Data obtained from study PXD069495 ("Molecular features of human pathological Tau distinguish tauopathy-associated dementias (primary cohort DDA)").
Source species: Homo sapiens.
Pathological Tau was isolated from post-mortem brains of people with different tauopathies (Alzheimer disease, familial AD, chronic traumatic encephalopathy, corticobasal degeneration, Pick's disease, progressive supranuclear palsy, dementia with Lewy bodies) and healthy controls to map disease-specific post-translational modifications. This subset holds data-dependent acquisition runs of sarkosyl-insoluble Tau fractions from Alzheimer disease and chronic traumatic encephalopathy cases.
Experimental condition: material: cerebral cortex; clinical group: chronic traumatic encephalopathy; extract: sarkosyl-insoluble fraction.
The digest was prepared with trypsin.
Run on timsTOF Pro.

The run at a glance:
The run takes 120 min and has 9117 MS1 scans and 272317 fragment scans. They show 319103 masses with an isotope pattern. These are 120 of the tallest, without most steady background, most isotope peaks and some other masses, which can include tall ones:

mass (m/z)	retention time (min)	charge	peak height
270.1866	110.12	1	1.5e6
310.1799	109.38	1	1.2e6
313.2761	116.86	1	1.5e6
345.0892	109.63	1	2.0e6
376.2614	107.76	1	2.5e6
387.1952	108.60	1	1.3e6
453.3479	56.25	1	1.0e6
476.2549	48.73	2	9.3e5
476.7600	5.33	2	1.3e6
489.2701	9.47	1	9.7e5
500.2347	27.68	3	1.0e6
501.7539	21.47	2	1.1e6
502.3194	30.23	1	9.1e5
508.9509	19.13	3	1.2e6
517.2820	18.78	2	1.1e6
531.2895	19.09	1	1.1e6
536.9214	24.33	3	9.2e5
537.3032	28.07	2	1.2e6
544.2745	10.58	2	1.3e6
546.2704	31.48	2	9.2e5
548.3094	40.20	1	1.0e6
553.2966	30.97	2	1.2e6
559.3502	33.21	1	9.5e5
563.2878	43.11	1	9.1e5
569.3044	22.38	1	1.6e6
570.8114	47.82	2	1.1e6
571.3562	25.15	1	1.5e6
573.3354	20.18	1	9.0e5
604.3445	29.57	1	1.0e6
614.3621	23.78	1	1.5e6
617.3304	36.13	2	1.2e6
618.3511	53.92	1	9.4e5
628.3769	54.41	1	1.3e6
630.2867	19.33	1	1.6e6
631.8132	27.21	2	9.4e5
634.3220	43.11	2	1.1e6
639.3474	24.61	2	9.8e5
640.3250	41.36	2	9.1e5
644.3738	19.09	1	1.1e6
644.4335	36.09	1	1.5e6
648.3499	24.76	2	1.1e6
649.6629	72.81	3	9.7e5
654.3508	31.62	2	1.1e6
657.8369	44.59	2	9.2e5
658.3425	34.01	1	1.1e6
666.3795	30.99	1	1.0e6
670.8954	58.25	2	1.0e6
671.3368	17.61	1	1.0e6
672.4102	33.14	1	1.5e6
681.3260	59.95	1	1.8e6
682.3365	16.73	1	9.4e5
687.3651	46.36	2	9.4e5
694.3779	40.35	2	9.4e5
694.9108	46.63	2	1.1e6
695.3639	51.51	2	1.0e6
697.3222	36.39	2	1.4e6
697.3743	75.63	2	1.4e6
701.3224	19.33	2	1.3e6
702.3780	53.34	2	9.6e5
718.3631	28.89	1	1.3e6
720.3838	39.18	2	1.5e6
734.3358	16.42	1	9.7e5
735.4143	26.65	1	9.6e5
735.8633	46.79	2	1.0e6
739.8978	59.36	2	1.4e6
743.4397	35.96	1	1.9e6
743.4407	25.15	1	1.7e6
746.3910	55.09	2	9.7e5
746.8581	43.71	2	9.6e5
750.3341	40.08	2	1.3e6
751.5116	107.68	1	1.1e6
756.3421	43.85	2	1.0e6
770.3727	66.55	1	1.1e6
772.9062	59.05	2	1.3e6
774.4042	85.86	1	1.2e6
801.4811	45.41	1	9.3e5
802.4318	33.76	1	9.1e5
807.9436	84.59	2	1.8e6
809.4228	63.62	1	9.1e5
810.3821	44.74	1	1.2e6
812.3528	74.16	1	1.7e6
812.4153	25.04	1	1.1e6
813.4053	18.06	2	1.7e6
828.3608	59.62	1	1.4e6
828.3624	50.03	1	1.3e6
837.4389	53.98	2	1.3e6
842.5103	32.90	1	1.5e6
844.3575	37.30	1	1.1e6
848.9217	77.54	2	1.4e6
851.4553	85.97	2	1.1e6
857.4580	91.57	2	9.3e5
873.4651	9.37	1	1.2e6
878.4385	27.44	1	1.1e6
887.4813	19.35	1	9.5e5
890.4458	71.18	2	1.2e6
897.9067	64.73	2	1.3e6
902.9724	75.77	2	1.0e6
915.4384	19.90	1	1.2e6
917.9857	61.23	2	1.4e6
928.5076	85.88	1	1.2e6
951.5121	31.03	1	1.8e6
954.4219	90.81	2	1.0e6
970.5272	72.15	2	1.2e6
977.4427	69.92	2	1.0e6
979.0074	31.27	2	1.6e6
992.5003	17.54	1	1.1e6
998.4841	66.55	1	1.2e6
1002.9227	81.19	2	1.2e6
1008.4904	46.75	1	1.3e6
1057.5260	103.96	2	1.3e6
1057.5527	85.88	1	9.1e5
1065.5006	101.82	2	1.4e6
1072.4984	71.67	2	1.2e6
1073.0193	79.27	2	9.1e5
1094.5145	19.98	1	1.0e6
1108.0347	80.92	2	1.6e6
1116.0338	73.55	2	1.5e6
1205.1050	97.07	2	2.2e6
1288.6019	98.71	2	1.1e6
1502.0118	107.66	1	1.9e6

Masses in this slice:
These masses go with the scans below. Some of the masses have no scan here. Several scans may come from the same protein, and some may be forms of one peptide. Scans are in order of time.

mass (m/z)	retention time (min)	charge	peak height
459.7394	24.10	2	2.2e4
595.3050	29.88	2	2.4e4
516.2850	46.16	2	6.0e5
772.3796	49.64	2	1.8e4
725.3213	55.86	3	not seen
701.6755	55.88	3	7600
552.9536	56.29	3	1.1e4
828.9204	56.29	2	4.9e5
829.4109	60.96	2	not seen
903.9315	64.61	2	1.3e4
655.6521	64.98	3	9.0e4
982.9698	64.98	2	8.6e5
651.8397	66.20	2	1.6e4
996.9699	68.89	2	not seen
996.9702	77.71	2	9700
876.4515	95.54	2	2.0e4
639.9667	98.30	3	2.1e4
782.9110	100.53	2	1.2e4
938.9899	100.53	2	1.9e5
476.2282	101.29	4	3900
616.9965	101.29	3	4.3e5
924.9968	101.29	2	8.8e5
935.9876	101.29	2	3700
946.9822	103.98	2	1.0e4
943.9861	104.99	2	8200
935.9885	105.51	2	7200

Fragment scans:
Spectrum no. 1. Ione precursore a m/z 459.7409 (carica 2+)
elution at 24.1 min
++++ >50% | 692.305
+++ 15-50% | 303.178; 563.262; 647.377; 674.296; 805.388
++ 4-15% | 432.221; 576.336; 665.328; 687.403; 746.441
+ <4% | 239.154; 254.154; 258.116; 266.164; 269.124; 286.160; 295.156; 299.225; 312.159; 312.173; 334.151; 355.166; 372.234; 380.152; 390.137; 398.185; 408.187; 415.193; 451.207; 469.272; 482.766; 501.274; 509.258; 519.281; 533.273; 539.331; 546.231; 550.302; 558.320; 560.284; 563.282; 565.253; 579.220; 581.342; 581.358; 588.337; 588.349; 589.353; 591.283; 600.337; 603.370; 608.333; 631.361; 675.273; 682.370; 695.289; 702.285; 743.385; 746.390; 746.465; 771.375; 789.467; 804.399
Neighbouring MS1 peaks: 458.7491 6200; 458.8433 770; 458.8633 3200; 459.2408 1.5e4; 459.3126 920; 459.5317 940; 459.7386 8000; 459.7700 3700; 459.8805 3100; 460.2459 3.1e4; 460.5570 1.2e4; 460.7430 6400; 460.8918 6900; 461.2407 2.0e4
Annotation: 303.178 (y(2)), 390.137 (internal EME), 415.193 (y(3)-NH3), 432.221 (y(3)), 546.231 (y(4)-NH3), 563.262 (y(4)), 674.296 (y(5)-H2O), 675.273 (y(5)-NH3), 692.305 (y(5)), 805.388 (y(6))
Candidates, best first: {"LIEMEQR": "99%"}

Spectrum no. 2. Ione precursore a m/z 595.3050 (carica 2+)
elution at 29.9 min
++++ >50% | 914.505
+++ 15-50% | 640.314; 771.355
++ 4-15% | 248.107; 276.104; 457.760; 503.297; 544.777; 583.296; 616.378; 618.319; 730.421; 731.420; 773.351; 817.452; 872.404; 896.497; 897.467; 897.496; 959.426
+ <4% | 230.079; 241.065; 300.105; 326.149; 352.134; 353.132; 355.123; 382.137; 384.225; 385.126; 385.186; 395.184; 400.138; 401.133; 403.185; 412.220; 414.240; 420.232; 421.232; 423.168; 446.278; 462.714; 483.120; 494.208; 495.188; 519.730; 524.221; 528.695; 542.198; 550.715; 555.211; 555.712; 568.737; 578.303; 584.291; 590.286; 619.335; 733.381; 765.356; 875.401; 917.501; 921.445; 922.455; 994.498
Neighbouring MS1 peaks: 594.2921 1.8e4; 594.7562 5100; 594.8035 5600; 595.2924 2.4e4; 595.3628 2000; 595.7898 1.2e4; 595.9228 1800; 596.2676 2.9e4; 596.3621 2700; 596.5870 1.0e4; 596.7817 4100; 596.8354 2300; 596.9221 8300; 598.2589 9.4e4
Annotation: 248.107 (a(2)), 276.104 (b(2)), 412.220 (internal PSNL), 446.278 (y(4)), 457.760 (y(9)++), 503.297 (y(5)), 544.777 (y(10)++), 616.378 (y(6)), 730.421 (y(7)), 817.452 (y(8)), 896.497 (y(9)-H2O), 897.467 (y(9)-NH3), 914.505 (y(9))
Candidates, best first: {"TC[Propionamide]PSNLGTGLR": "99%"}

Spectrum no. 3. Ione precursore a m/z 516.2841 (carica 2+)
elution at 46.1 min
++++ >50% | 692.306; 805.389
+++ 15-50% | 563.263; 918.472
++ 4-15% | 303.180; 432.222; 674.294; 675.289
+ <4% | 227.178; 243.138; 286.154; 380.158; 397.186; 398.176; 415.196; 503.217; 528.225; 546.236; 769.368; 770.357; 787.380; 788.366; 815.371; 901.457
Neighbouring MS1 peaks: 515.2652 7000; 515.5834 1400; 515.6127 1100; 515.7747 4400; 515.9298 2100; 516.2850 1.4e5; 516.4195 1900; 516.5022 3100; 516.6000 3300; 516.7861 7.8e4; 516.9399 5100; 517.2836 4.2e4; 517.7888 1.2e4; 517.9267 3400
Against scan 1, the neutral mass is about 113.09 Da heavier. Shared peaks include scan 1's y(2), y(3), y(4), y(5) and y(6).
Annotation: 227.178 (b(2)), 286.154 (y(2)-NH3), 303.180 (y(2)), 415.196 (y(3)-NH3), 432.222 (y(3)), 503.217 (internal IEME), 546.236 (y(4)-NH3), 563.263 (y(4)), 674.294 (y(5)-H2O), 692.306 (y(5)), 787.380 (y(6)-H2O), 788.366 (y(6)-NH3), 805.389 (y(6)), 918.472 (y(7))
Candidates, best first: {"LLIEMEQR": "99%"}

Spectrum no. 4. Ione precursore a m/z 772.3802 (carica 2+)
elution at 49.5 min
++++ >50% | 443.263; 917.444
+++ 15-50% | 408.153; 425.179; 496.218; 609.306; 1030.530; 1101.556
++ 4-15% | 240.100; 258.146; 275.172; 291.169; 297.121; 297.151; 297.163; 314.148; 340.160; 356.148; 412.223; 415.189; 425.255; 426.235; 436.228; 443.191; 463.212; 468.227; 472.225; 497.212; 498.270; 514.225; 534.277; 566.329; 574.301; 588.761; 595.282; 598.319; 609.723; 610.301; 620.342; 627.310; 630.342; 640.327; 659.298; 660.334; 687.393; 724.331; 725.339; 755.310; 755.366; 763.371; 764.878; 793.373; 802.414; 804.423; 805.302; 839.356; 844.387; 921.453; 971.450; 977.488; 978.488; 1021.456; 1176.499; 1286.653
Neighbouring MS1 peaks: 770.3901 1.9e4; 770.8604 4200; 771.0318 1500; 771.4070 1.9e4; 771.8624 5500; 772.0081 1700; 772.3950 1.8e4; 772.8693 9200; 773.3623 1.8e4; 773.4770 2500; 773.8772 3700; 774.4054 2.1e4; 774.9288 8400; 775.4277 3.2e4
Annotation: 240.100 (b(2)-H2O), 258.146 (y(2)-NH3), 275.172 (y(2)), 297.121 (b(3)-H2O), 314.148 (internal QGQ), 425.179 (b(4)-H2O), 425.255 (y(4)-H2O), 426.235 (y(4)-NH3), 443.191 (b(4)), 443.263 (y(4)), 496.218 (b(5)-H2O), 514.225 (b(5)), 574.301 (y(5)), 609.306 (b(6)-H2O), 627.310 (b(6)), 687.393 (y(6)), 724.331 (b(7)-H2O), 763.371 (precursor-H2O++), 802.414 (y(7)), 839.356 (b(8)-H2O), 917.444 (y(8)), 1030.530 (y(9)), 1101.556 (y(10)), 1286.653 (y(12))
Candidates, best first: {"EQGQAIDDLMPAQK": "99%"}

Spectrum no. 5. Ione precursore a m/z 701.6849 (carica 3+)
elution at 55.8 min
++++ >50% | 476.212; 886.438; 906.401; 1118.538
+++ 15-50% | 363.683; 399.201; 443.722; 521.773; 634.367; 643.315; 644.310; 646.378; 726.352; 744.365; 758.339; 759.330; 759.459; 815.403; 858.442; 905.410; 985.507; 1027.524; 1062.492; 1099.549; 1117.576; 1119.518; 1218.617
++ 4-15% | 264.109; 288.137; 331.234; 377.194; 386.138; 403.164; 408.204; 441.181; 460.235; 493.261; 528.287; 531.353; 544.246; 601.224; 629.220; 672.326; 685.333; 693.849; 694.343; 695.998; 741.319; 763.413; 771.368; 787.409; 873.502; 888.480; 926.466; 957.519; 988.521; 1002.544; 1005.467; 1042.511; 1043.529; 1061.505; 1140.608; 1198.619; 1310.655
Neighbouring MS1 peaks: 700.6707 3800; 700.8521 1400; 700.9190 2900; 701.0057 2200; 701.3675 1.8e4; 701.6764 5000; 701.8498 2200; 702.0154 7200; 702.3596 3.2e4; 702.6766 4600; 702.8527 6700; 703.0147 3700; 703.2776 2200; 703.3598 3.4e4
Annotation: 363.683 (b(8)-H2O++), 399.201 (b(9)-H2O++), 408.204 (b(9)++), 443.722 (b(10)++), 493.261 (b(11)++), 521.773 (b(12)++), 528.287 (b(6)), 544.246 (y(5)), 643.315 (b(7)), 695.998 (precursor-NH3+++), 726.352 (b(8)-H2O), 741.319 (y(7)-NH3), 744.365 (b(8)), 758.339 (y(7)), 787.409 (a(9)), 815.403 (b(9)), 858.442 (a(10)), 886.438 (b(10)), 905.410 (y(8)), 985.507 (b(11)), 1061.505 (y(10)), 1099.549 (b(13)), 1118.538 (y(11)), 1198.619 (b(14))
Candidates, best first: {"RGTGGVDTAAVGGVFDVSNAD[Dehydrated]R": "40%", "RGTGGVDTAAVGGVFDVS[Dehydrated]NADR": "40%", "RGTGGVDTAAVGGVFD[Dehydrated]VSNADR": "10%", "none of these": "10%"}
The fragments leave the site open.

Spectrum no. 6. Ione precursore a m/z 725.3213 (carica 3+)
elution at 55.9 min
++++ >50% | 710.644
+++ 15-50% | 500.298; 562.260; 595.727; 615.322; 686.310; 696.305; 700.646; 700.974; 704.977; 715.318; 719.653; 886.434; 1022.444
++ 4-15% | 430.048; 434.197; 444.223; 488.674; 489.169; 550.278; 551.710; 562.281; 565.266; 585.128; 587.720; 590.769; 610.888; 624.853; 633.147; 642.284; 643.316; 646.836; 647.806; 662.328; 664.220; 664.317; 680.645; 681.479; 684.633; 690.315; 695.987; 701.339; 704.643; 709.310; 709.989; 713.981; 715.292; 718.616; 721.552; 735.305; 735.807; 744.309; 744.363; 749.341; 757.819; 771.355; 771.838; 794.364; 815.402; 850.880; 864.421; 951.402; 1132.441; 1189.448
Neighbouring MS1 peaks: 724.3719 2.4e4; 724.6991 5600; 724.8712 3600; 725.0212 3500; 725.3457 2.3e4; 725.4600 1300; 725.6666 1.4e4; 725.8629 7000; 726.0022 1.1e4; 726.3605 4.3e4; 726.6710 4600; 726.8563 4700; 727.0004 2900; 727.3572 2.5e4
Annotation: 488.674 (y(8)++), 550.278 (b(13)++), 562.260 (y(5)), 615.322 (a(7)), 643.316 (b(7)), 719.653 (precursor-NH3+++), 744.363 (b(8)), 757.819 (y(15)-NH3++), 815.402 (b(9)), 886.434 (b(10)), 1132.441 (y(10)), 1189.448 (y(11))
Candidates, best first: {"RGTGGVDTAAVGGVFDVSNADR with an iron(III) ion in place of three protons (+52.911 Da); the site is not settled": "40%", "none of these": "60%"}

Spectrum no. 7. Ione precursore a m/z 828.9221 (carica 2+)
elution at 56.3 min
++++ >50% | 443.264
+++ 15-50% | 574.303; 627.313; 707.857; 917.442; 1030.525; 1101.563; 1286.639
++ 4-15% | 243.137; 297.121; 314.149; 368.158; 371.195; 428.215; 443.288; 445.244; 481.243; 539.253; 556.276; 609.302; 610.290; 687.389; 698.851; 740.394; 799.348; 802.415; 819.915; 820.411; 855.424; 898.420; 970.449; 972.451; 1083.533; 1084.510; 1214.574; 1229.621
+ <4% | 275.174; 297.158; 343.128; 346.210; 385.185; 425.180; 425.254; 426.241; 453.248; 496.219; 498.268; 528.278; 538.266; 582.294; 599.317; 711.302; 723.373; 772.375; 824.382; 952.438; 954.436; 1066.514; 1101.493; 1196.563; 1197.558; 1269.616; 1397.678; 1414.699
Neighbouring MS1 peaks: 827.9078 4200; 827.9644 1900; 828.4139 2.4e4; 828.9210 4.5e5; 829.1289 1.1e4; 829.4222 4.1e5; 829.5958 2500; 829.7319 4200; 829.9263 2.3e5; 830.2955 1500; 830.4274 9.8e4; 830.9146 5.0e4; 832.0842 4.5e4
Relative to scan 4, this peptide measures about 113.08 Da heavier. Recurring here: scan 4's y(4), y(5), y(6), y(7), y(8), y(9), y(10) and y(12). Shifted by that mass: that scan's b(4) to 556.276 (b(5) here), b(5) to 627.313 (b(6) here), b(6) to 740.394 (b(7) here).
Annotation: 243.137 (b(2)), 275.174 (y(2)), 297.158 (internal PAQ), 314.149 (internal QGQ), 346.210 (y(3)), 371.195 (b(3)), 385.185 (internal QGQA), 425.254 (y(4)-H2O), 426.241 (y(4)-NH3), 428.215 (b(4)), 443.264 (y(4)), 528.278 (a(5)), 538.266 (b(5)-H2O), 539.253 (b(5)-NH3), 556.276 (b(5)), 574.303 (y(5)), 599.317 (a(6)), 609.302 (b(6)-H2O), 610.290 (b(6)-NH3), 627.313 (b(6)), 687.389 (y(6)), 698.851 (y(13)-H2O++), 707.857 (y(13)++), 723.373 (b(7)-NH3), 740.394 (b(7)), 772.375 (y(14)++), 802.415 (y(7)), 819.915 (precursor-H2O++), 820.411 (precursor-NH3++), 855.424 (b(8)), 917.442 (y(8)), 952.438 (b(9)-H2O), 970.449 (b(9)), 1030.525 (y(9)), 1066.514 (b(10)-NH3), 1083.533 (b(10)), 1101.563 (y(10)), 1196.563 (b(11)-H2O), 1197.558 (b(11)-NH3), 1214.574 (b(11)), 1229.621 (y(11)), 1269.616 (y(12)-NH3), 1286.639 (y(12)), 1397.678 (y(13)-NH3), 1414.699 (y(13))
Candidates, best first: {"LEQGQAIDDLMPAQK": "99%"}

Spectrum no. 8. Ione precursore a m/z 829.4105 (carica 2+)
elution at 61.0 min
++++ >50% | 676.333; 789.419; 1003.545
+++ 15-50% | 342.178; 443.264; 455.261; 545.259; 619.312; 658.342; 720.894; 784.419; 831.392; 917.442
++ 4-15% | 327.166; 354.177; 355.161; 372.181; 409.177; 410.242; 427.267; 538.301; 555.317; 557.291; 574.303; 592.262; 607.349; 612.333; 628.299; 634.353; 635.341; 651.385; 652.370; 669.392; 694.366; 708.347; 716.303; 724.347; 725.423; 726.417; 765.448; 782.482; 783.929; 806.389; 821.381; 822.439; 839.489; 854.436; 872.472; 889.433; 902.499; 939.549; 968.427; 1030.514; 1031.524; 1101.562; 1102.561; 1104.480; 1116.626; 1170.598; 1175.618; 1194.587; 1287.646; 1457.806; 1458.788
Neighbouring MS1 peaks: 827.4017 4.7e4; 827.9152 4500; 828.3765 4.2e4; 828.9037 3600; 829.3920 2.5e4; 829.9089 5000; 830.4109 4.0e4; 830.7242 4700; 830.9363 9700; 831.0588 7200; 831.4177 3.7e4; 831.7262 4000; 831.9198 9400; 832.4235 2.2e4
Annotation: 372.181 (b(3)), 443.264 (y(4)), 574.303 (y(5)), 628.299 (b(6)), 708.347 (y(13)++), 724.347 (b(7)-NH3), 917.442 (y(8)), 1030.514 (y(9)), 1101.562 (y(10)), 1102.561 (y(10) isotope)
Candidates, best first: {"LEQ[Deamidated]GQAIDDLMPAQK": "45%", "LEQGQ[Deamidated]AIDDLMPAQK": "40%"}
The fragments leave the site open.

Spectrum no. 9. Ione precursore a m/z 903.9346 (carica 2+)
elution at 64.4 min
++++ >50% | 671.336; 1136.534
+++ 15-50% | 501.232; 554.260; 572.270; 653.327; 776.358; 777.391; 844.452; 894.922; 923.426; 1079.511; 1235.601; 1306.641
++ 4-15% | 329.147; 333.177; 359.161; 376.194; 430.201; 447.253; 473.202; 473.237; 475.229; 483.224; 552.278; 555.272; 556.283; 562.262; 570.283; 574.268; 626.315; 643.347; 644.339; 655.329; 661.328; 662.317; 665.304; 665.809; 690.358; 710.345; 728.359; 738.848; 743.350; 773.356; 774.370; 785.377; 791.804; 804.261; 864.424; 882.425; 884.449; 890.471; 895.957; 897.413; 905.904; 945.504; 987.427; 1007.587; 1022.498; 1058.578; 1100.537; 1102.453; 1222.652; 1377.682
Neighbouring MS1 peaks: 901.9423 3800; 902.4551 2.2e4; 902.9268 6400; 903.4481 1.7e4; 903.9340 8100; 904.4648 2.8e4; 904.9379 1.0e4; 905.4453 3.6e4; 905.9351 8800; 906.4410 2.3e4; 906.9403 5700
Annotation: 329.147 (b(4)), 430.201 (b(5)), 473.237 (a(6)), 475.229 (y(4)), 483.224 (b(6)-H2O), 501.232 (b(6)), 554.260 (b(7)-H2O), 562.262 (y(5)), 572.270 (b(7)), 643.347 (a(8)), 653.327 (b(8)-H2O), 661.328 (y(6)), 671.336 (b(8)), 710.345 (b(9)-H2O), 728.359 (b(9)), 776.358 (y(7)), 785.377 (b(10)), 884.449 (b(11)), 894.922 (precursor-H2O++), 923.426 (y(8)), 1022.498 (y(9)), 1079.511 (y(10)), 1136.534 (y(11)), 1235.601 (y(12)), 1306.641 (y(13)), 1377.682 (y(14))
Candidates, best first: {"GGVDTAAVGGVFDVSNADR": "99%"}

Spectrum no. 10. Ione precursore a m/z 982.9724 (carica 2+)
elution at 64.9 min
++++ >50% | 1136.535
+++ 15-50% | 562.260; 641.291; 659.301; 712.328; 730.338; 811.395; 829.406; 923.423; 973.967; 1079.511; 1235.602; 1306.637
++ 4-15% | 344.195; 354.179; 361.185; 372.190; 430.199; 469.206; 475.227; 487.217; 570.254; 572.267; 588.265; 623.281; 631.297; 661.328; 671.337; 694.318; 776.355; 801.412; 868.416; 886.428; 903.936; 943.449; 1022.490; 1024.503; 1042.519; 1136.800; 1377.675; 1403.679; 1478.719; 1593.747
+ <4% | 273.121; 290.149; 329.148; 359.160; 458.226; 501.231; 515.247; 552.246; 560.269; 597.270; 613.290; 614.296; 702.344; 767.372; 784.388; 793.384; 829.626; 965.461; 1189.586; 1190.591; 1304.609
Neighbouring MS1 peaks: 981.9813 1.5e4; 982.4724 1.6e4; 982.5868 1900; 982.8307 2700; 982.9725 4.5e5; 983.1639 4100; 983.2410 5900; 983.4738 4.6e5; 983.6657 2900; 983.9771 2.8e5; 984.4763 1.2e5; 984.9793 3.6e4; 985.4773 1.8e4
Against scan 9, this peptide measures about 158.08 Da heavier. Shared peaks include scan 9's y(7), y(8), y(9), y(10), y(11), y(12), y(13) and y(14). Shifted by that mass: scan 9's b(4) to 487.217 (b(6) here), b(5) to 588.265 (b(7) here), b(6) to 659.301 (b(8) here), b(7) to 730.338 (b(9) here), b(8) to 829.406 (b(10) here).
Annotation: 273.121 (b(4)), 290.149 (y(2)), 329.148 (internal GGVD), 344.195 (a(5)), 354.179 (b(5)-H2O), 359.160 (internal DTAA), 361.185 (y(3)), 372.190 (b(5)), 469.206 (b(6)-H2O), 475.227 (y(4)), 487.217 (b(6)), 560.269 (a(7)), 562.260 (y(5)), 570.254 (b(7)-H2O), 588.265 (b(7)), 641.291 (b(8)-H2O), 659.301 (b(8)), 661.328 (y(6)), 702.344 (a(9)), 712.328 (b(9)-H2O), 730.338 (b(9)), 776.355 (y(7)), 801.412 (a(10)), 811.395 (b(10)-H2O), 829.406 (b(10)), 868.416 (b(11)-H2O), 886.428 (b(11)), 903.936 (y(19)++), 923.423 (y(8)), 943.449 (b(12)), 973.967 (precursor-H2O++), 1022.490 (y(9)), 1024.503 (b(13)-H2O), 1042.519 (b(13)), 1079.511 (y(10)), 1136.535 (y(11)), 1189.586 (b(14)), 1190.591 (b(14) isotope), 1235.602 (y(12)), 1304.609 (b(15)), 1306.637 (y(13)), 1377.675 (y(14)), 1403.679 (b(16)), 1478.719 (y(15)), 1593.747 (y(16))
Candidates, best first: {"GTGGVDTAAVGGVFDVSNADR": "99%"}

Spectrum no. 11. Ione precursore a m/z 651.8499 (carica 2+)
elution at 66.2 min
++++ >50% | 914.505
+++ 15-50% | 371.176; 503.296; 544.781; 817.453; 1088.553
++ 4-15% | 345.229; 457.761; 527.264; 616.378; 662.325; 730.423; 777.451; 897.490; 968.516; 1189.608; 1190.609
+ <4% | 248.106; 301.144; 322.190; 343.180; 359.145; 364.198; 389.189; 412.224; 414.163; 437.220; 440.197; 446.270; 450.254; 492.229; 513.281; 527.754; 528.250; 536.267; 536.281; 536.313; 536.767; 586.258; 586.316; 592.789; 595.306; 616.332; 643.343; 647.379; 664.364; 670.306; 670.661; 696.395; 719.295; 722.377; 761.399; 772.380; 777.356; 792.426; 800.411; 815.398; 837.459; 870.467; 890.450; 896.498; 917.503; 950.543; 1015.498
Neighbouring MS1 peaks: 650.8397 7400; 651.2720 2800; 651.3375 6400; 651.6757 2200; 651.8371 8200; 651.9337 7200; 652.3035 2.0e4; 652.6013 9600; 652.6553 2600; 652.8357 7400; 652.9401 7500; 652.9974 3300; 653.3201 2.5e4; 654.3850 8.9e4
Compared with scan 2, the neutral mass is about 113.09 Da heavier. Shared peaks include that scan's y(4), y(5), y(6), y(7), y(8), y(9), y(9)++ and y(10)++. Shifted by that mass: that scan's b(2) to 389.189 (b(3) here).
Annotation: 345.229 (y(3)), 371.176 (b(3)-H2O), 389.189 (b(3)), 412.224 (internal PSNL), 446.270 (y(4)), 457.761 (y(9)++), 503.296 (y(5)), 536.267 (y(10)-NH3++), 536.767 (y(10)-NH3++ isotope), 544.781 (y(10)++), 595.306 (y(11)++), 616.378 (y(6)), 643.343 (precursor-NH3++), 730.423 (y(7)), 800.411 (b(7)), 817.453 (y(8)), 896.498 (y(9)-H2O), 897.490 (y(9)-NH3), 914.505 (y(9)), 1015.498 (b(10)), 1088.553 (y(10)), 1189.608 (y(11)), 1190.609 (y(11) isotope)
Candidates, best first: {"LTC[Propionamide]PSNLGTGLR": "99%"}

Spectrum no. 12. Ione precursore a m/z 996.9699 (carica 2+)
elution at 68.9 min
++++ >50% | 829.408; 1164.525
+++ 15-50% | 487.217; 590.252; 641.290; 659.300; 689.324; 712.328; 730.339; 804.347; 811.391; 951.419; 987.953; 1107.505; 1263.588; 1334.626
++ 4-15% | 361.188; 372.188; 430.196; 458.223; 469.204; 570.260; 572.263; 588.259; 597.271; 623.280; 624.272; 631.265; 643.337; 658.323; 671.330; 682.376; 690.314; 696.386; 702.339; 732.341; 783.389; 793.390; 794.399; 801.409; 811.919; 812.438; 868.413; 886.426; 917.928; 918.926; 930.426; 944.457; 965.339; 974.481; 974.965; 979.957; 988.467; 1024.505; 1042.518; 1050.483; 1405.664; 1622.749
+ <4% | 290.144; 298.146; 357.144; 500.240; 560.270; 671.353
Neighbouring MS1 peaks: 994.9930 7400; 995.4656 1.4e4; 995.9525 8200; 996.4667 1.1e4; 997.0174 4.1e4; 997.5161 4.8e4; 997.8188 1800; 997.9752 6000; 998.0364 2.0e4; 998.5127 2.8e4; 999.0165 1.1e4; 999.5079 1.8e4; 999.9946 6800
Against scan 10, the neutral mass is about 28.00 Da heavier. The peaks in common include that scan's b(7), b(8), b(9), b(10), b(11), b(13), y(2) and y(3). Moved by the same mass: scan 10's y(5) to 590.252, y(6) to 689.324, y(7) to 804.347, y(8) to 951.419, y(9) to 1050.483.
Annotation: 290.144 (y(2)), 361.188 (y(3)), 372.188 (b(5)), 469.204 (b(6)-H2O), 487.217 (b(6)), 560.270 (a(7)), 570.260 (b(7)-H2O), 588.259 (b(7)), 590.252 (y(5)), 641.290 (b(8)-H2O), 659.300 (b(8)), 689.324 (y(6)), 702.339 (a(9)), 712.328 (b(9)-H2O), 730.339 (b(9)), 801.409 (a(10)), 804.347 (y(7)), 811.391 (y(16)++), 829.408 (b(10)), 868.413 (b(11)-H2O), 886.426 (b(11)), 917.928 (y(19)++), 951.419 (y(8)), 987.953 (precursor-H2O++), 988.467 (precursor-NH3++), 1024.505 (b(13)-H2O), 1042.518 (b(13)), 1050.483 (y(9)), 1107.505 (y(10)), 1164.525 (y(11)), 1263.588 (y(12)), 1334.626 (y(13)), 1405.664 (y(14))
Candidates, best first: {"GTGGVDTAAVGGVFDVS[Formyl]NADR": "85%", "none of these": "15%"}

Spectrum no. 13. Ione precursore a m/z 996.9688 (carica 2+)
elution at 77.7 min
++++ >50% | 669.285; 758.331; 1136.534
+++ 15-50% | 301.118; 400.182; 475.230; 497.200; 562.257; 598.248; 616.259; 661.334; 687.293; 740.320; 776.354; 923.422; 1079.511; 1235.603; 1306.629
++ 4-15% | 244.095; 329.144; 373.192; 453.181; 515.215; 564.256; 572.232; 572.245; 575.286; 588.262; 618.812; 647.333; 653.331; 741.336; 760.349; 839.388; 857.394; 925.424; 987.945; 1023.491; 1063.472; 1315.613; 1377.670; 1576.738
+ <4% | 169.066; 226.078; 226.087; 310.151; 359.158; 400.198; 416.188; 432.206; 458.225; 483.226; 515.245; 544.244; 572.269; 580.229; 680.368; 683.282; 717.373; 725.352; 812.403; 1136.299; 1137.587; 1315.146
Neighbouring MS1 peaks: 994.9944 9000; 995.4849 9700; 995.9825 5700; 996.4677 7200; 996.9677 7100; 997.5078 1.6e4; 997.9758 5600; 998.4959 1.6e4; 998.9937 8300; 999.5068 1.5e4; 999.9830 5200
Relative to scan 10, the neutral mass is about 27.99 Da heavier. The peaks in common include that scan's y(6), y(7), y(8), y(10), y(11), y(12), y(13) and y(14). Shifted by that mass: scan 10's b(4) to 301.118, b(5) to 400.182, b(6) to 515.215, b(7) to 616.259, b(8) to 687.293.
Annotation: 244.095 (b(3)), 301.118 (b(4)), 329.144 (internal GGVD), 359.158 (internal DTAA), 400.182 (b(5)), 475.230 (y(4)), 497.200 (b(6)-H2O), 515.215 (b(6)), 544.244 (y(5)-H2O), 562.257 (y(5)), 588.262 (a(7)), 598.248 (b(7)-H2O), 616.259 (b(7)), 661.334 (y(6)), 669.285 (b(8)-H2O), 687.293 (b(8)), 740.320 (b(9)-H2O), 758.331 (b(9)), 776.354 (y(7)), 839.388 (b(10)-H2O), 857.394 (b(10)), 923.422 (y(8)), 987.945 (precursor-H2O++), 1079.511 (y(10)), 1136.534 (y(11)), 1235.603 (y(12)), 1306.629 (y(13)), 1377.670 (y(14)), 1576.738 (y(16)-NH3)
Candidates, best first: {"[Formyl]-GTGGVDTAAVGGVFDVSNADR": "90%"}

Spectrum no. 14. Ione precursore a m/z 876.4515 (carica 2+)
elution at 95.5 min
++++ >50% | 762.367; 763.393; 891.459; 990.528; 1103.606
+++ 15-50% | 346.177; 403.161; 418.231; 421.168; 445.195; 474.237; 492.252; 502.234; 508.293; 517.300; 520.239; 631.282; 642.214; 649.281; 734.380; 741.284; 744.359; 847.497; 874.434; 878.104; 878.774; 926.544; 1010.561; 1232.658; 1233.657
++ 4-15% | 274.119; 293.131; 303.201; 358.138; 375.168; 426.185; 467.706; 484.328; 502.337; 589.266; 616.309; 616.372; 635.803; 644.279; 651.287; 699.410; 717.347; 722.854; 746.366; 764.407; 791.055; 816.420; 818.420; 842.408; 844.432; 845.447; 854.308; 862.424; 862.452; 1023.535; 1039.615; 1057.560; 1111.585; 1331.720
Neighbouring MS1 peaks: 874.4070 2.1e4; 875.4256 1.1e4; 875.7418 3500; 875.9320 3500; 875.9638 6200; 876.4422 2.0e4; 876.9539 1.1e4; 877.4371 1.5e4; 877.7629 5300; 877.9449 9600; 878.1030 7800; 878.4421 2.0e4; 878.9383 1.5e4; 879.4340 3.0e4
Annotation: 274.119 (b(3)-H2O), 303.201 (y(3)), 346.177 (internal M[Oxidation]VV), 375.168 (internal VQM[Oxidation]), 403.161 (b(4)-H2O), 418.231 (y(4)), 421.168 (b(4)), 445.195 (internal SEVE), 474.237 (internal VQM[Oxidation]V), 502.234 (b(5)-H2O), 517.300 (y(5)), 520.239 (b(5)), 616.372 (y(6)), 631.282 (b(6)-H2O), 649.281 (b(6)), 744.359 (b(7)-H2O), 746.366 (y(7)-NH3), 762.367 (b(7)), 763.393 (y(7)), 874.434 (y(8)-NH3), 891.459 (y(8)), 990.528 (y(9)), 1039.615 (y(10)-CH4SO), 1103.606 (y(10)), 1232.658 (y(11)), 1233.657 (y(11) isotope), 1331.720 (y(12))
Candidates, best first: {"GFSEVELVQM[Oxidation]VVDGVK": "99%"}

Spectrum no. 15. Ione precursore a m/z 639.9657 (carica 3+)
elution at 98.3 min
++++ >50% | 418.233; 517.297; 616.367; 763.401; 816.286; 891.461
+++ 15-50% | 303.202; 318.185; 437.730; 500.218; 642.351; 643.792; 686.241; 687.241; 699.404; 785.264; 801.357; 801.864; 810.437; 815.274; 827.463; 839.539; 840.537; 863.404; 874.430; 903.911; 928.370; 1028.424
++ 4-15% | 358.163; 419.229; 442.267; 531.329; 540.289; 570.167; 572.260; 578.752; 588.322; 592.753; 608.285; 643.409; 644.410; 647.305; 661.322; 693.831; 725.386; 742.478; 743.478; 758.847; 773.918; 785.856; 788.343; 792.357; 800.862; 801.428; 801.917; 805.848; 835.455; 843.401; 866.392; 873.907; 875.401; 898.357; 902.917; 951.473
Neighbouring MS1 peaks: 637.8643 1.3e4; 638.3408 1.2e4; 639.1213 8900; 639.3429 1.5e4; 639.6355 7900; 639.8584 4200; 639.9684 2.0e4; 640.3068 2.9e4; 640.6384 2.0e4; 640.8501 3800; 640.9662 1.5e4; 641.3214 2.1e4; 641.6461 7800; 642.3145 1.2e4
Against scan 14, the neutral mass is about 165.99 Da heavier. Shared peaks include that scan's y(3), y(4), y(5), y(6), y(7) and y(8). Moved by the same mass: that scan's b(6) to 815.274 (b(7) here), b(7) to 928.370 (b(8) here).
Annotation: 303.202 (y(3)), 318.185 (b(3)), 418.233 (y(4)), 517.297 (y(5)), 616.367 (y(6)), 699.404 (y(7)-CH4SO), 763.401 (y(7)), 792.357 (y(14)-NH3++), 800.862 (y(14)++), 801.357 (y(14)++ isotope), 801.864 (y(14)++ 2nd isotope), 815.274 (b(7)), 827.463 (y(8)-CH4SO), 874.430 (y(8)-NH3), 891.461 (y(8)), 902.917 (y(16)++), 928.370 (b(8))
Candidates, best first: {"LGFSEVELVQM[Oxidation]VVDGVK plus an iron(III) ion in place of three protons (+52.911 Da), site not determined": "90%"}

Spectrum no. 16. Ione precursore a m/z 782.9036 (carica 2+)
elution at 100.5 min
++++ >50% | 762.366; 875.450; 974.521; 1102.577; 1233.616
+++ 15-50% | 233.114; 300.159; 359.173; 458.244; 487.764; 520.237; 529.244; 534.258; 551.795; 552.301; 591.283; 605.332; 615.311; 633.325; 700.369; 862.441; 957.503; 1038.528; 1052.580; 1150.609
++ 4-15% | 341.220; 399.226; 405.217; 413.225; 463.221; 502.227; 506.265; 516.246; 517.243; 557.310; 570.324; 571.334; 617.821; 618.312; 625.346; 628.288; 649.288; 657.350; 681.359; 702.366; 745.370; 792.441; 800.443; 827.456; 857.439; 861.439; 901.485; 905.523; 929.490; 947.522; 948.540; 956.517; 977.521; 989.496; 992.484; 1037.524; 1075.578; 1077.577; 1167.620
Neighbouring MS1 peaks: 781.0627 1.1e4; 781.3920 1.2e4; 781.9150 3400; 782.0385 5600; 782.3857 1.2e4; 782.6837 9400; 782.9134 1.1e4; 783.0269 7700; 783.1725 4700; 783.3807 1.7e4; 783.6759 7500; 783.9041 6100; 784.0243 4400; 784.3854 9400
Annotation: 233.114 (y(2)), 341.220 (internal LVQ), 359.173 (internal VQM), 405.217 (b(4)), 458.244 (internal VQMV), 463.221 (y(4)), 506.265 (a(5)), 516.246 (b(5)-H2O), 534.258 (b(5)), 591.283 (y(5)), 605.332 (a(6)), 615.311 (b(6)-H2O), 633.325 (b(6)), 762.366 (b(7)), 857.439 (b(8)-H2O), 875.450 (b(8)), 956.517 (b(9)-H2O), 974.521 (b(9)), 1102.577 (b(10)), 1233.616 (b(11))
Candidates, best first: {"LGFSEVELVQMVVD": "99%"}

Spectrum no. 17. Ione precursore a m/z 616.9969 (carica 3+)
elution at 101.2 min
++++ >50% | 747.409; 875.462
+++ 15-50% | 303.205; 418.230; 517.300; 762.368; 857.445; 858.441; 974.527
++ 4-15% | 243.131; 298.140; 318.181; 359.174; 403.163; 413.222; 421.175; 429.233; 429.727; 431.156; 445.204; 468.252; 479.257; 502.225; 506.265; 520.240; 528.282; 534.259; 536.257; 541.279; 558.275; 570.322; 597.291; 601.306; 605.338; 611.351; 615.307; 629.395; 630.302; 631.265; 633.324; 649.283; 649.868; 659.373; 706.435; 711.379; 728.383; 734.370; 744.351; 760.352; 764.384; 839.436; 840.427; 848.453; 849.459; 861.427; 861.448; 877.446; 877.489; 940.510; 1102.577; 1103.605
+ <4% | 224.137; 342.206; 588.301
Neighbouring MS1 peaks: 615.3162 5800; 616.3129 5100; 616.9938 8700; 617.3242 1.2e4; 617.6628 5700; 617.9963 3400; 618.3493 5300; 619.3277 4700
Relative to scan 16, the neutral mass is about 284.18 Da heavier. Recurring here: scan 16's b(5), b(6), b(7), b(8), b(9) and b(10). Moved by the same mass: scan 16's y(2) to 517.300 (y(5) here), y(4) to 747.409 (y(7) here).
Annotation: 303.205 (y(3)), 318.181 (b(3)), 342.206 (internal VEL), 359.174 (internal VQM), 418.230 (y(4)), 421.175 (internal GFSE), 429.233 (y(8)-H2O++), 429.727 (y(8)-NH3++), 479.257 (y(9)-NH3++), 506.265 (a(5)), 517.300 (y(5)), 534.259 (b(5)), 615.307 (b(6)-H2O), 633.324 (b(6)), 734.370 (a(7)), 744.351 (b(7)-H2O), 747.409 (y(7)), 762.368 (b(7)), 857.445 (b(8)-H2O), 858.441 (y(8)-NH3), 875.462 (b(8)), 974.527 (b(9)), 1102.577 (b(10))
Candidates, best first: {"LGFSEVELVQMVVDGVK": "99%"}

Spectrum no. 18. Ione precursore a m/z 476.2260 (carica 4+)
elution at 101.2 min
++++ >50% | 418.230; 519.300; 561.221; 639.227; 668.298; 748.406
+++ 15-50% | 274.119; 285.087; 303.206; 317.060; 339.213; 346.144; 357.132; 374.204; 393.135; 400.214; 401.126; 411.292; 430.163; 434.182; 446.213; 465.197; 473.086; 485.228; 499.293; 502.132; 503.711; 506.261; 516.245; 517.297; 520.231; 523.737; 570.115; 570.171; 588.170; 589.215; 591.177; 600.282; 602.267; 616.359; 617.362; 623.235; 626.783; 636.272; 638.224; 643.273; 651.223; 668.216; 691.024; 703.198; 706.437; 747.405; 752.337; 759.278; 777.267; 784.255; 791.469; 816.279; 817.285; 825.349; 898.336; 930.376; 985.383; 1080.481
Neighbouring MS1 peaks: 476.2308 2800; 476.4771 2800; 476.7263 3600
Annotation: 303.206 (y(3)), 374.204 (y(7)++), 400.214 (y(4)-H2O), 418.230 (y(4)), 499.293 (y(5)-H2O), 516.245 (b(5)-H2O), 517.297 (y(5)), 616.359 (y(6)), 626.783 (y(11)-NH3++), 747.405 (y(7))
Candidates, best first: {"LGFSEVELVQMVVDGVK and an iron(III) ion in place of three protons (+52.911 Da), position not fixed by the fragments": "40%", "none of these": "60%"}

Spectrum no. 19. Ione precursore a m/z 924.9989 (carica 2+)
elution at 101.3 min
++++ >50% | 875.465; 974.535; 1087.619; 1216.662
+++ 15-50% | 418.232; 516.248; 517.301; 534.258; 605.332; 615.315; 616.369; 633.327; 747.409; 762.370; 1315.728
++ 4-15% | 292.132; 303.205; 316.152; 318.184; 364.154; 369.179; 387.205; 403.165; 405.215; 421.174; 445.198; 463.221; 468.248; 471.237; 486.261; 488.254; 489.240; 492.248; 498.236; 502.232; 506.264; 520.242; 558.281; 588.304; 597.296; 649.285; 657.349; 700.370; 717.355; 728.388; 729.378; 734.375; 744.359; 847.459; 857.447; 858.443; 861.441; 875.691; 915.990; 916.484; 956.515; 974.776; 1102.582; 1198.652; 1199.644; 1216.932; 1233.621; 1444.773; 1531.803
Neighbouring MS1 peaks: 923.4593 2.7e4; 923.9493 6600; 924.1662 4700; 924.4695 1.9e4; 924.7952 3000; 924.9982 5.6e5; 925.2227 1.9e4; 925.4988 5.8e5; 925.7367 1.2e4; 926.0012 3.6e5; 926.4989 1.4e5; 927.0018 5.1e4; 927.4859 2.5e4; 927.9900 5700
The same neutral mass as scan 17, in a different charge state and at about the same time. Recurring here: that scan's b(7), b(8), b(9), b(10), y(3), y(4), y(5) and y(7).
Annotation: 292.132 (internal GFS), 303.205 (y(3)), 316.152 (internal SEV), 318.184 (b(3)), 364.154 (internal FSE), 387.205 (b(4)-H2O), 405.215 (b(4)), 418.232 (y(4)), 421.174 (internal GFSE), 445.198 (internal SEVE), 463.221 (internal FSEV), 506.264 (a(5)), 516.248 (b(5)-H2O), 517.301 (y(5)), 534.258 (b(5)), 605.332 (a(6)), 615.315 (b(6)-H2O), 616.369 (y(6)), 633.327 (b(6)), 734.375 (a(7)), 744.359 (b(7)-H2O), 747.409 (y(7)), 762.370 (b(7)), 847.459 (a(8)), 857.447 (b(8)-H2O), 858.443 (y(8)-NH3), 875.465 (b(8)), 915.990 (precursor-H2O++), 916.484 (precursor-NH3++), 956.515 (b(9)-H2O), 974.535 (b(9)), 1087.619 (y(10)), 1102.582 (b(10)), 1198.652 (y(11)-H2O), 1199.644 (y(11)-NH3), 1216.662 (y(11)), 1233.621 (b(11)), 1315.728 (y(12)), 1444.773 (y(13)), 1531.803 (y(14))
Candidates, best first: {"LGFSEVELVQMVVDGVK": "99%"}

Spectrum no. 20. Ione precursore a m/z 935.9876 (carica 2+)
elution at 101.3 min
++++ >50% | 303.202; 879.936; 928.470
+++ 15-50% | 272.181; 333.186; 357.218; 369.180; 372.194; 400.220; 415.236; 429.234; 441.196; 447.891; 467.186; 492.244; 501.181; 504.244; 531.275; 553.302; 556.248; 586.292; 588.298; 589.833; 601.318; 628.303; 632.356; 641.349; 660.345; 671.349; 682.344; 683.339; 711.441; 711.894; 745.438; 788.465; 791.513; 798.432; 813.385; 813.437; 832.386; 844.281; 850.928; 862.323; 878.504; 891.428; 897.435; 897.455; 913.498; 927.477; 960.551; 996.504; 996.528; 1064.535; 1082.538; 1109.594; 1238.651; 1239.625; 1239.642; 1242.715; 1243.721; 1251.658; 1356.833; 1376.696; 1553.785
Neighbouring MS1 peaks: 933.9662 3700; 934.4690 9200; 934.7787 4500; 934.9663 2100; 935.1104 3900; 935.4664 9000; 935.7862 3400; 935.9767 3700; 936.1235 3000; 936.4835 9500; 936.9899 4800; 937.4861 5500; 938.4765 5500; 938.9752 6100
Annotation: 303.202 (y(3)), 400.220 (y(4)-H2O), 429.234 (y(8)-H2O++), 850.928 (y(15)++), 897.435 (b(8)), 927.477 (precursor-NH3++), 996.504 (b(9)), 1238.651 (y(11)), 1553.785 (y(14))
Candidates, best first: {"LGFSEVELVQMVVDGVK plus a sodium ion in place of a proton (+21.982 Da), site not determined": "40%", "none of these": "60%"}

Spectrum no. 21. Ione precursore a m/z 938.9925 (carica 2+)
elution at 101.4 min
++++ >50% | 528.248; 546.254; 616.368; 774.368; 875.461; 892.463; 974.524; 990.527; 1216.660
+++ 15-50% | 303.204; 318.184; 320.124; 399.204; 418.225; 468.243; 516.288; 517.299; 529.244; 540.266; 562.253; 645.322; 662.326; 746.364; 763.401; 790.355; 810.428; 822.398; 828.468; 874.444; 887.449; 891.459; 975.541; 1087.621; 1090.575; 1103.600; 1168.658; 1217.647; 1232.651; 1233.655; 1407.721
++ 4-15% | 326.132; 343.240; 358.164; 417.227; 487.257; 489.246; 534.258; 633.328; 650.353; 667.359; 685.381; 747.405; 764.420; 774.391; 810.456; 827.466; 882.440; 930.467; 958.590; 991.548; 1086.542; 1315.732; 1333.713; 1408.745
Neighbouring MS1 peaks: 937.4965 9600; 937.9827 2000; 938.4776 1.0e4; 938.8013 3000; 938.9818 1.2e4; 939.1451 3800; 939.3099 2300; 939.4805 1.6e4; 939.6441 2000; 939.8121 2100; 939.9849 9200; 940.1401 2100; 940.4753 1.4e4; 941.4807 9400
Relative to scan 19, the neutral mass is about 27.99 Da heavier. Recurring here: scan 19's y(3), y(4), y(5), y(6), y(7), y(10), y(11) and y(12). Moved by the same mass: scan 19's b(5) to 562.253, b(7) to 790.355.
Annotation: 303.204 (y(3)), 318.184 (b(3)), 320.124 (internal GFS[Formyl]), 418.225 (y(4)), 517.299 (y(5)), 534.258 (a(5)), 562.253 (b(5)), 616.368 (y(6)), 747.405 (y(7)), 790.355 (b(7)), 875.461 (y(8)), 882.440 (y(16)++), 930.467 (precursor-NH3++), 974.524 (y(9)), 1087.621 (y(10)), 1216.660 (y(11)), 1315.732 (y(12))
Candidates, best first: {"LGFS[Formyl]EVELVQMVVDGVK": "65%", "[Formyl]-LGFSEVELVQMVVDGVK": "25%", "none of these": "10%"}
The fragments leave the site open.

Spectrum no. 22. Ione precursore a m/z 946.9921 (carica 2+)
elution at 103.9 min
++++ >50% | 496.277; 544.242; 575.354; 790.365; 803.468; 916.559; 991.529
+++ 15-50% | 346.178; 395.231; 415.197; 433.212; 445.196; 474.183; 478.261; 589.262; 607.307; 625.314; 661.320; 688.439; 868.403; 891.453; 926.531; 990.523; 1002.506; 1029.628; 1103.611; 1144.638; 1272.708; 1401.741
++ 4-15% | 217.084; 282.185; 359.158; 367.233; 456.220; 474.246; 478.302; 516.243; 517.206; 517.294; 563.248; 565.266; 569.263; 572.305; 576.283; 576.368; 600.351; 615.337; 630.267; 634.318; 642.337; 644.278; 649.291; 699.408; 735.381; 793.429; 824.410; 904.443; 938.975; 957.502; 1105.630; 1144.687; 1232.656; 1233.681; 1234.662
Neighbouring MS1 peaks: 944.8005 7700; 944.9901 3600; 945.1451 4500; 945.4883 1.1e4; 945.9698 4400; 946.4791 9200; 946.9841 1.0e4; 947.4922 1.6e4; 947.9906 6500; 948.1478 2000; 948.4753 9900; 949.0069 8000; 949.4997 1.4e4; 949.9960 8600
Annotation: 346.178 (b(3)), 415.197 (b(4)-H2O), 433.212 (b(4)), 517.294 (y(5)), 544.242 (b(5)-H2O), 661.320 (b(6)), 699.408 (y(7)-CH4SO), 790.365 (b(7)), 891.453 (y(8)), 926.531 (y(9)-CH4SO), 990.523 (y(9)), 1002.506 (b(9)), 1103.611 (y(10)), 1232.656 (y(11))
Candidates, best first: {"[Formyl]-LGFSEVELVQM[Oxidation]VVDGVK": "40%", "none of these": "60%"}

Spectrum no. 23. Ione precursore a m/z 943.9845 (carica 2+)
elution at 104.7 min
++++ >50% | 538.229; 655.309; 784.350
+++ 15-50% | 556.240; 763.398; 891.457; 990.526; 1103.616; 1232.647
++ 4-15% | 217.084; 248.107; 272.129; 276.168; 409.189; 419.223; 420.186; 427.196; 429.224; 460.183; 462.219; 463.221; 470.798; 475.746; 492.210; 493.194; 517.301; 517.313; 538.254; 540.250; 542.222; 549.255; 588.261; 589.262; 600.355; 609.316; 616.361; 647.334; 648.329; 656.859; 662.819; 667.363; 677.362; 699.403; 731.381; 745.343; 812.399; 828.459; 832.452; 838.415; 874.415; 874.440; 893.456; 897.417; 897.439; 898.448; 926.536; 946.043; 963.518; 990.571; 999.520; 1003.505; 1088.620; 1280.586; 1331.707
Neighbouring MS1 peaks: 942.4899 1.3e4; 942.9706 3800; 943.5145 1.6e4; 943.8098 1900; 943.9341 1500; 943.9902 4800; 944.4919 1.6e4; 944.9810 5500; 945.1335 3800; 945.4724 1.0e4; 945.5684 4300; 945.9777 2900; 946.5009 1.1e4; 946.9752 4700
Against scan 15, the neutral mass is about 30.92 Da lighter. Recurring here: that scan's y(5), y(6), y(7) and y(8). Moved by the same mass: scan 15's b(7) to 784.350, b(8) to 897.439.
Annotation: 517.301 (y(5)), 538.229 (b(5)-H2O), 556.240 (b(5)), 616.361 (y(6)), 655.309 (b(6)), 699.403 (y(7)-CH4SO), 763.398 (y(7)), 784.350 (b(7)), 874.440 (y(8)-NH3), 891.457 (y(8)), 897.439 (b(8)), 926.536 (y(9)-CH4SO), 990.526 (y(9)), 1103.616 (y(10)), 1232.647 (y(11)), 1331.707 (y(12))
Candidates, best first: {"LGFSEVELVQM[Oxidation]VVDGVK with a sodium ion in place of a proton (+21.982 Da); the site is not settled": "90%"}

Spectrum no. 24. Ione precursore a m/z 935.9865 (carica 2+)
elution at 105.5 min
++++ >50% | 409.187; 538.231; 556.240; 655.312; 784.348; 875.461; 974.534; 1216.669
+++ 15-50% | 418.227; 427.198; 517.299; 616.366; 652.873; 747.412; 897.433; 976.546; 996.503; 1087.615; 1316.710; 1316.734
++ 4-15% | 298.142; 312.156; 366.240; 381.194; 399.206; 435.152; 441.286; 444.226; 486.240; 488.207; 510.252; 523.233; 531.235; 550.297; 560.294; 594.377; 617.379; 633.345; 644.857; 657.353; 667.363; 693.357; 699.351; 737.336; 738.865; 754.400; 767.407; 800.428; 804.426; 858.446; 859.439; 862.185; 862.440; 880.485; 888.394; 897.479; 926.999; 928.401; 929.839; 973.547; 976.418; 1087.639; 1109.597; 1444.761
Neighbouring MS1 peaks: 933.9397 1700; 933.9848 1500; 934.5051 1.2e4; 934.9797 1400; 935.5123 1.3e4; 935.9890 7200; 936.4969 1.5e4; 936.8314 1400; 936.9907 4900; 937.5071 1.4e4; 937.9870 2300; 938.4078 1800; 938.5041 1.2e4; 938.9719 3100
Annotation: nothing assigned
Candidates, best first: no reliable match

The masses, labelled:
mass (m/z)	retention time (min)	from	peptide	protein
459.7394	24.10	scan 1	LIEMEQR	CKB
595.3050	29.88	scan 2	TC[Propionamide]PSNLGTGLR	CKB (or a close relative)
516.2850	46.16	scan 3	LLIEMEQR	CKB
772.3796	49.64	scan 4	EQGQAIDDLMPAQK	CKB
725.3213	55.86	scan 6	RGTGGVDTAAVGGVFDVSNADR + an iron(III) ion in place of three protons (+52.911 Da) (site open) (only a guess)	CKB, if the peptide is right
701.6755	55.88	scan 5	RGTGGVDTAAVGGVFDVSNAD[Dehydrated]R (site uncertain)	CKB
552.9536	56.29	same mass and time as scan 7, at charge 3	LEQGQAIDDLMPAQK	CKB
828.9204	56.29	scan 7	LEQGQAIDDLMPAQK	CKB
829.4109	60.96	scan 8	LEQ[Deamidated]GQAIDDLMPAQK (site uncertain)	CKB
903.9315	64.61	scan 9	GGVDTAAVGGVFDVSNADR	CKB
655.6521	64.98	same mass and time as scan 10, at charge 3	GTGGVDTAAVGGVFDVSNADR	CKB
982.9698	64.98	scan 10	GTGGVDTAAVGGVFDVSNADR	CKB
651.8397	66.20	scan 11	LTC[Propionamide]PSNLGTGLR	CKB (or a close relative)
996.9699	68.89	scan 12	GTGGVDTAAVGGVFDVS[Formyl]NADR	CKB
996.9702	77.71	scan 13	[Formyl]-GTGGVDTAAVGGVFDVSNADR	CKB
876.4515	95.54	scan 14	GFSEVELVQM[Oxidation]VVDGVK	CKB
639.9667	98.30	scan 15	LGFSEVELVQM[Oxidation]VVDGVK plus an iron(III) ion in place of three protons (+52.911 Da), site not determined	CKB
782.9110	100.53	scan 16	LGFSEVELVQMVVD	CKB
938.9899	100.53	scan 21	LGFS[Formyl]EVELVQMVVDGVK (site uncertain)	CKB
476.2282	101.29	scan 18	LGFSEVELVQMVVDGVK + an iron(III) ion in place of three protons (+52.911 Da) (site open) (only a guess)	CKB, if the peptide is right
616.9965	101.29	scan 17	LGFSEVELVQMVVDGVK	CKB
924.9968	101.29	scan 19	LGFSEVELVQMVVDGVK	CKB
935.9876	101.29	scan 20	LGFSEVELVQMVVDGVK plus a sodium ion in place of a proton (+21.982 Da), site not determined (only a guess)	CKB, if the peptide is right
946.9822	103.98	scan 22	[Formyl]-LGFSEVELVQM[Oxidation]VVDGVK (only a guess)	CKB, if the peptide is right
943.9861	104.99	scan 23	LGFSEVELVQM[Oxidation]VVDGVK with a sodium ion in place of a proton (+21.982 Da) (unlocalised)	CKB
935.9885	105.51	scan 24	unknown	-

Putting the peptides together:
- Scans 1, 2, 3, 4, 5, 7, 8, 9, 10, 11, 12, 13, 14, 15, 16, 17, 19, 21 and 23: 12 peptides of Creatine kinase B-type (CKB, P12277). These scans cover residues 281-292 and 320-381 of its 381 residues. 2 of the peptides could also come from a close relative. Scans 6, 18, 20 and 22 may belong here too.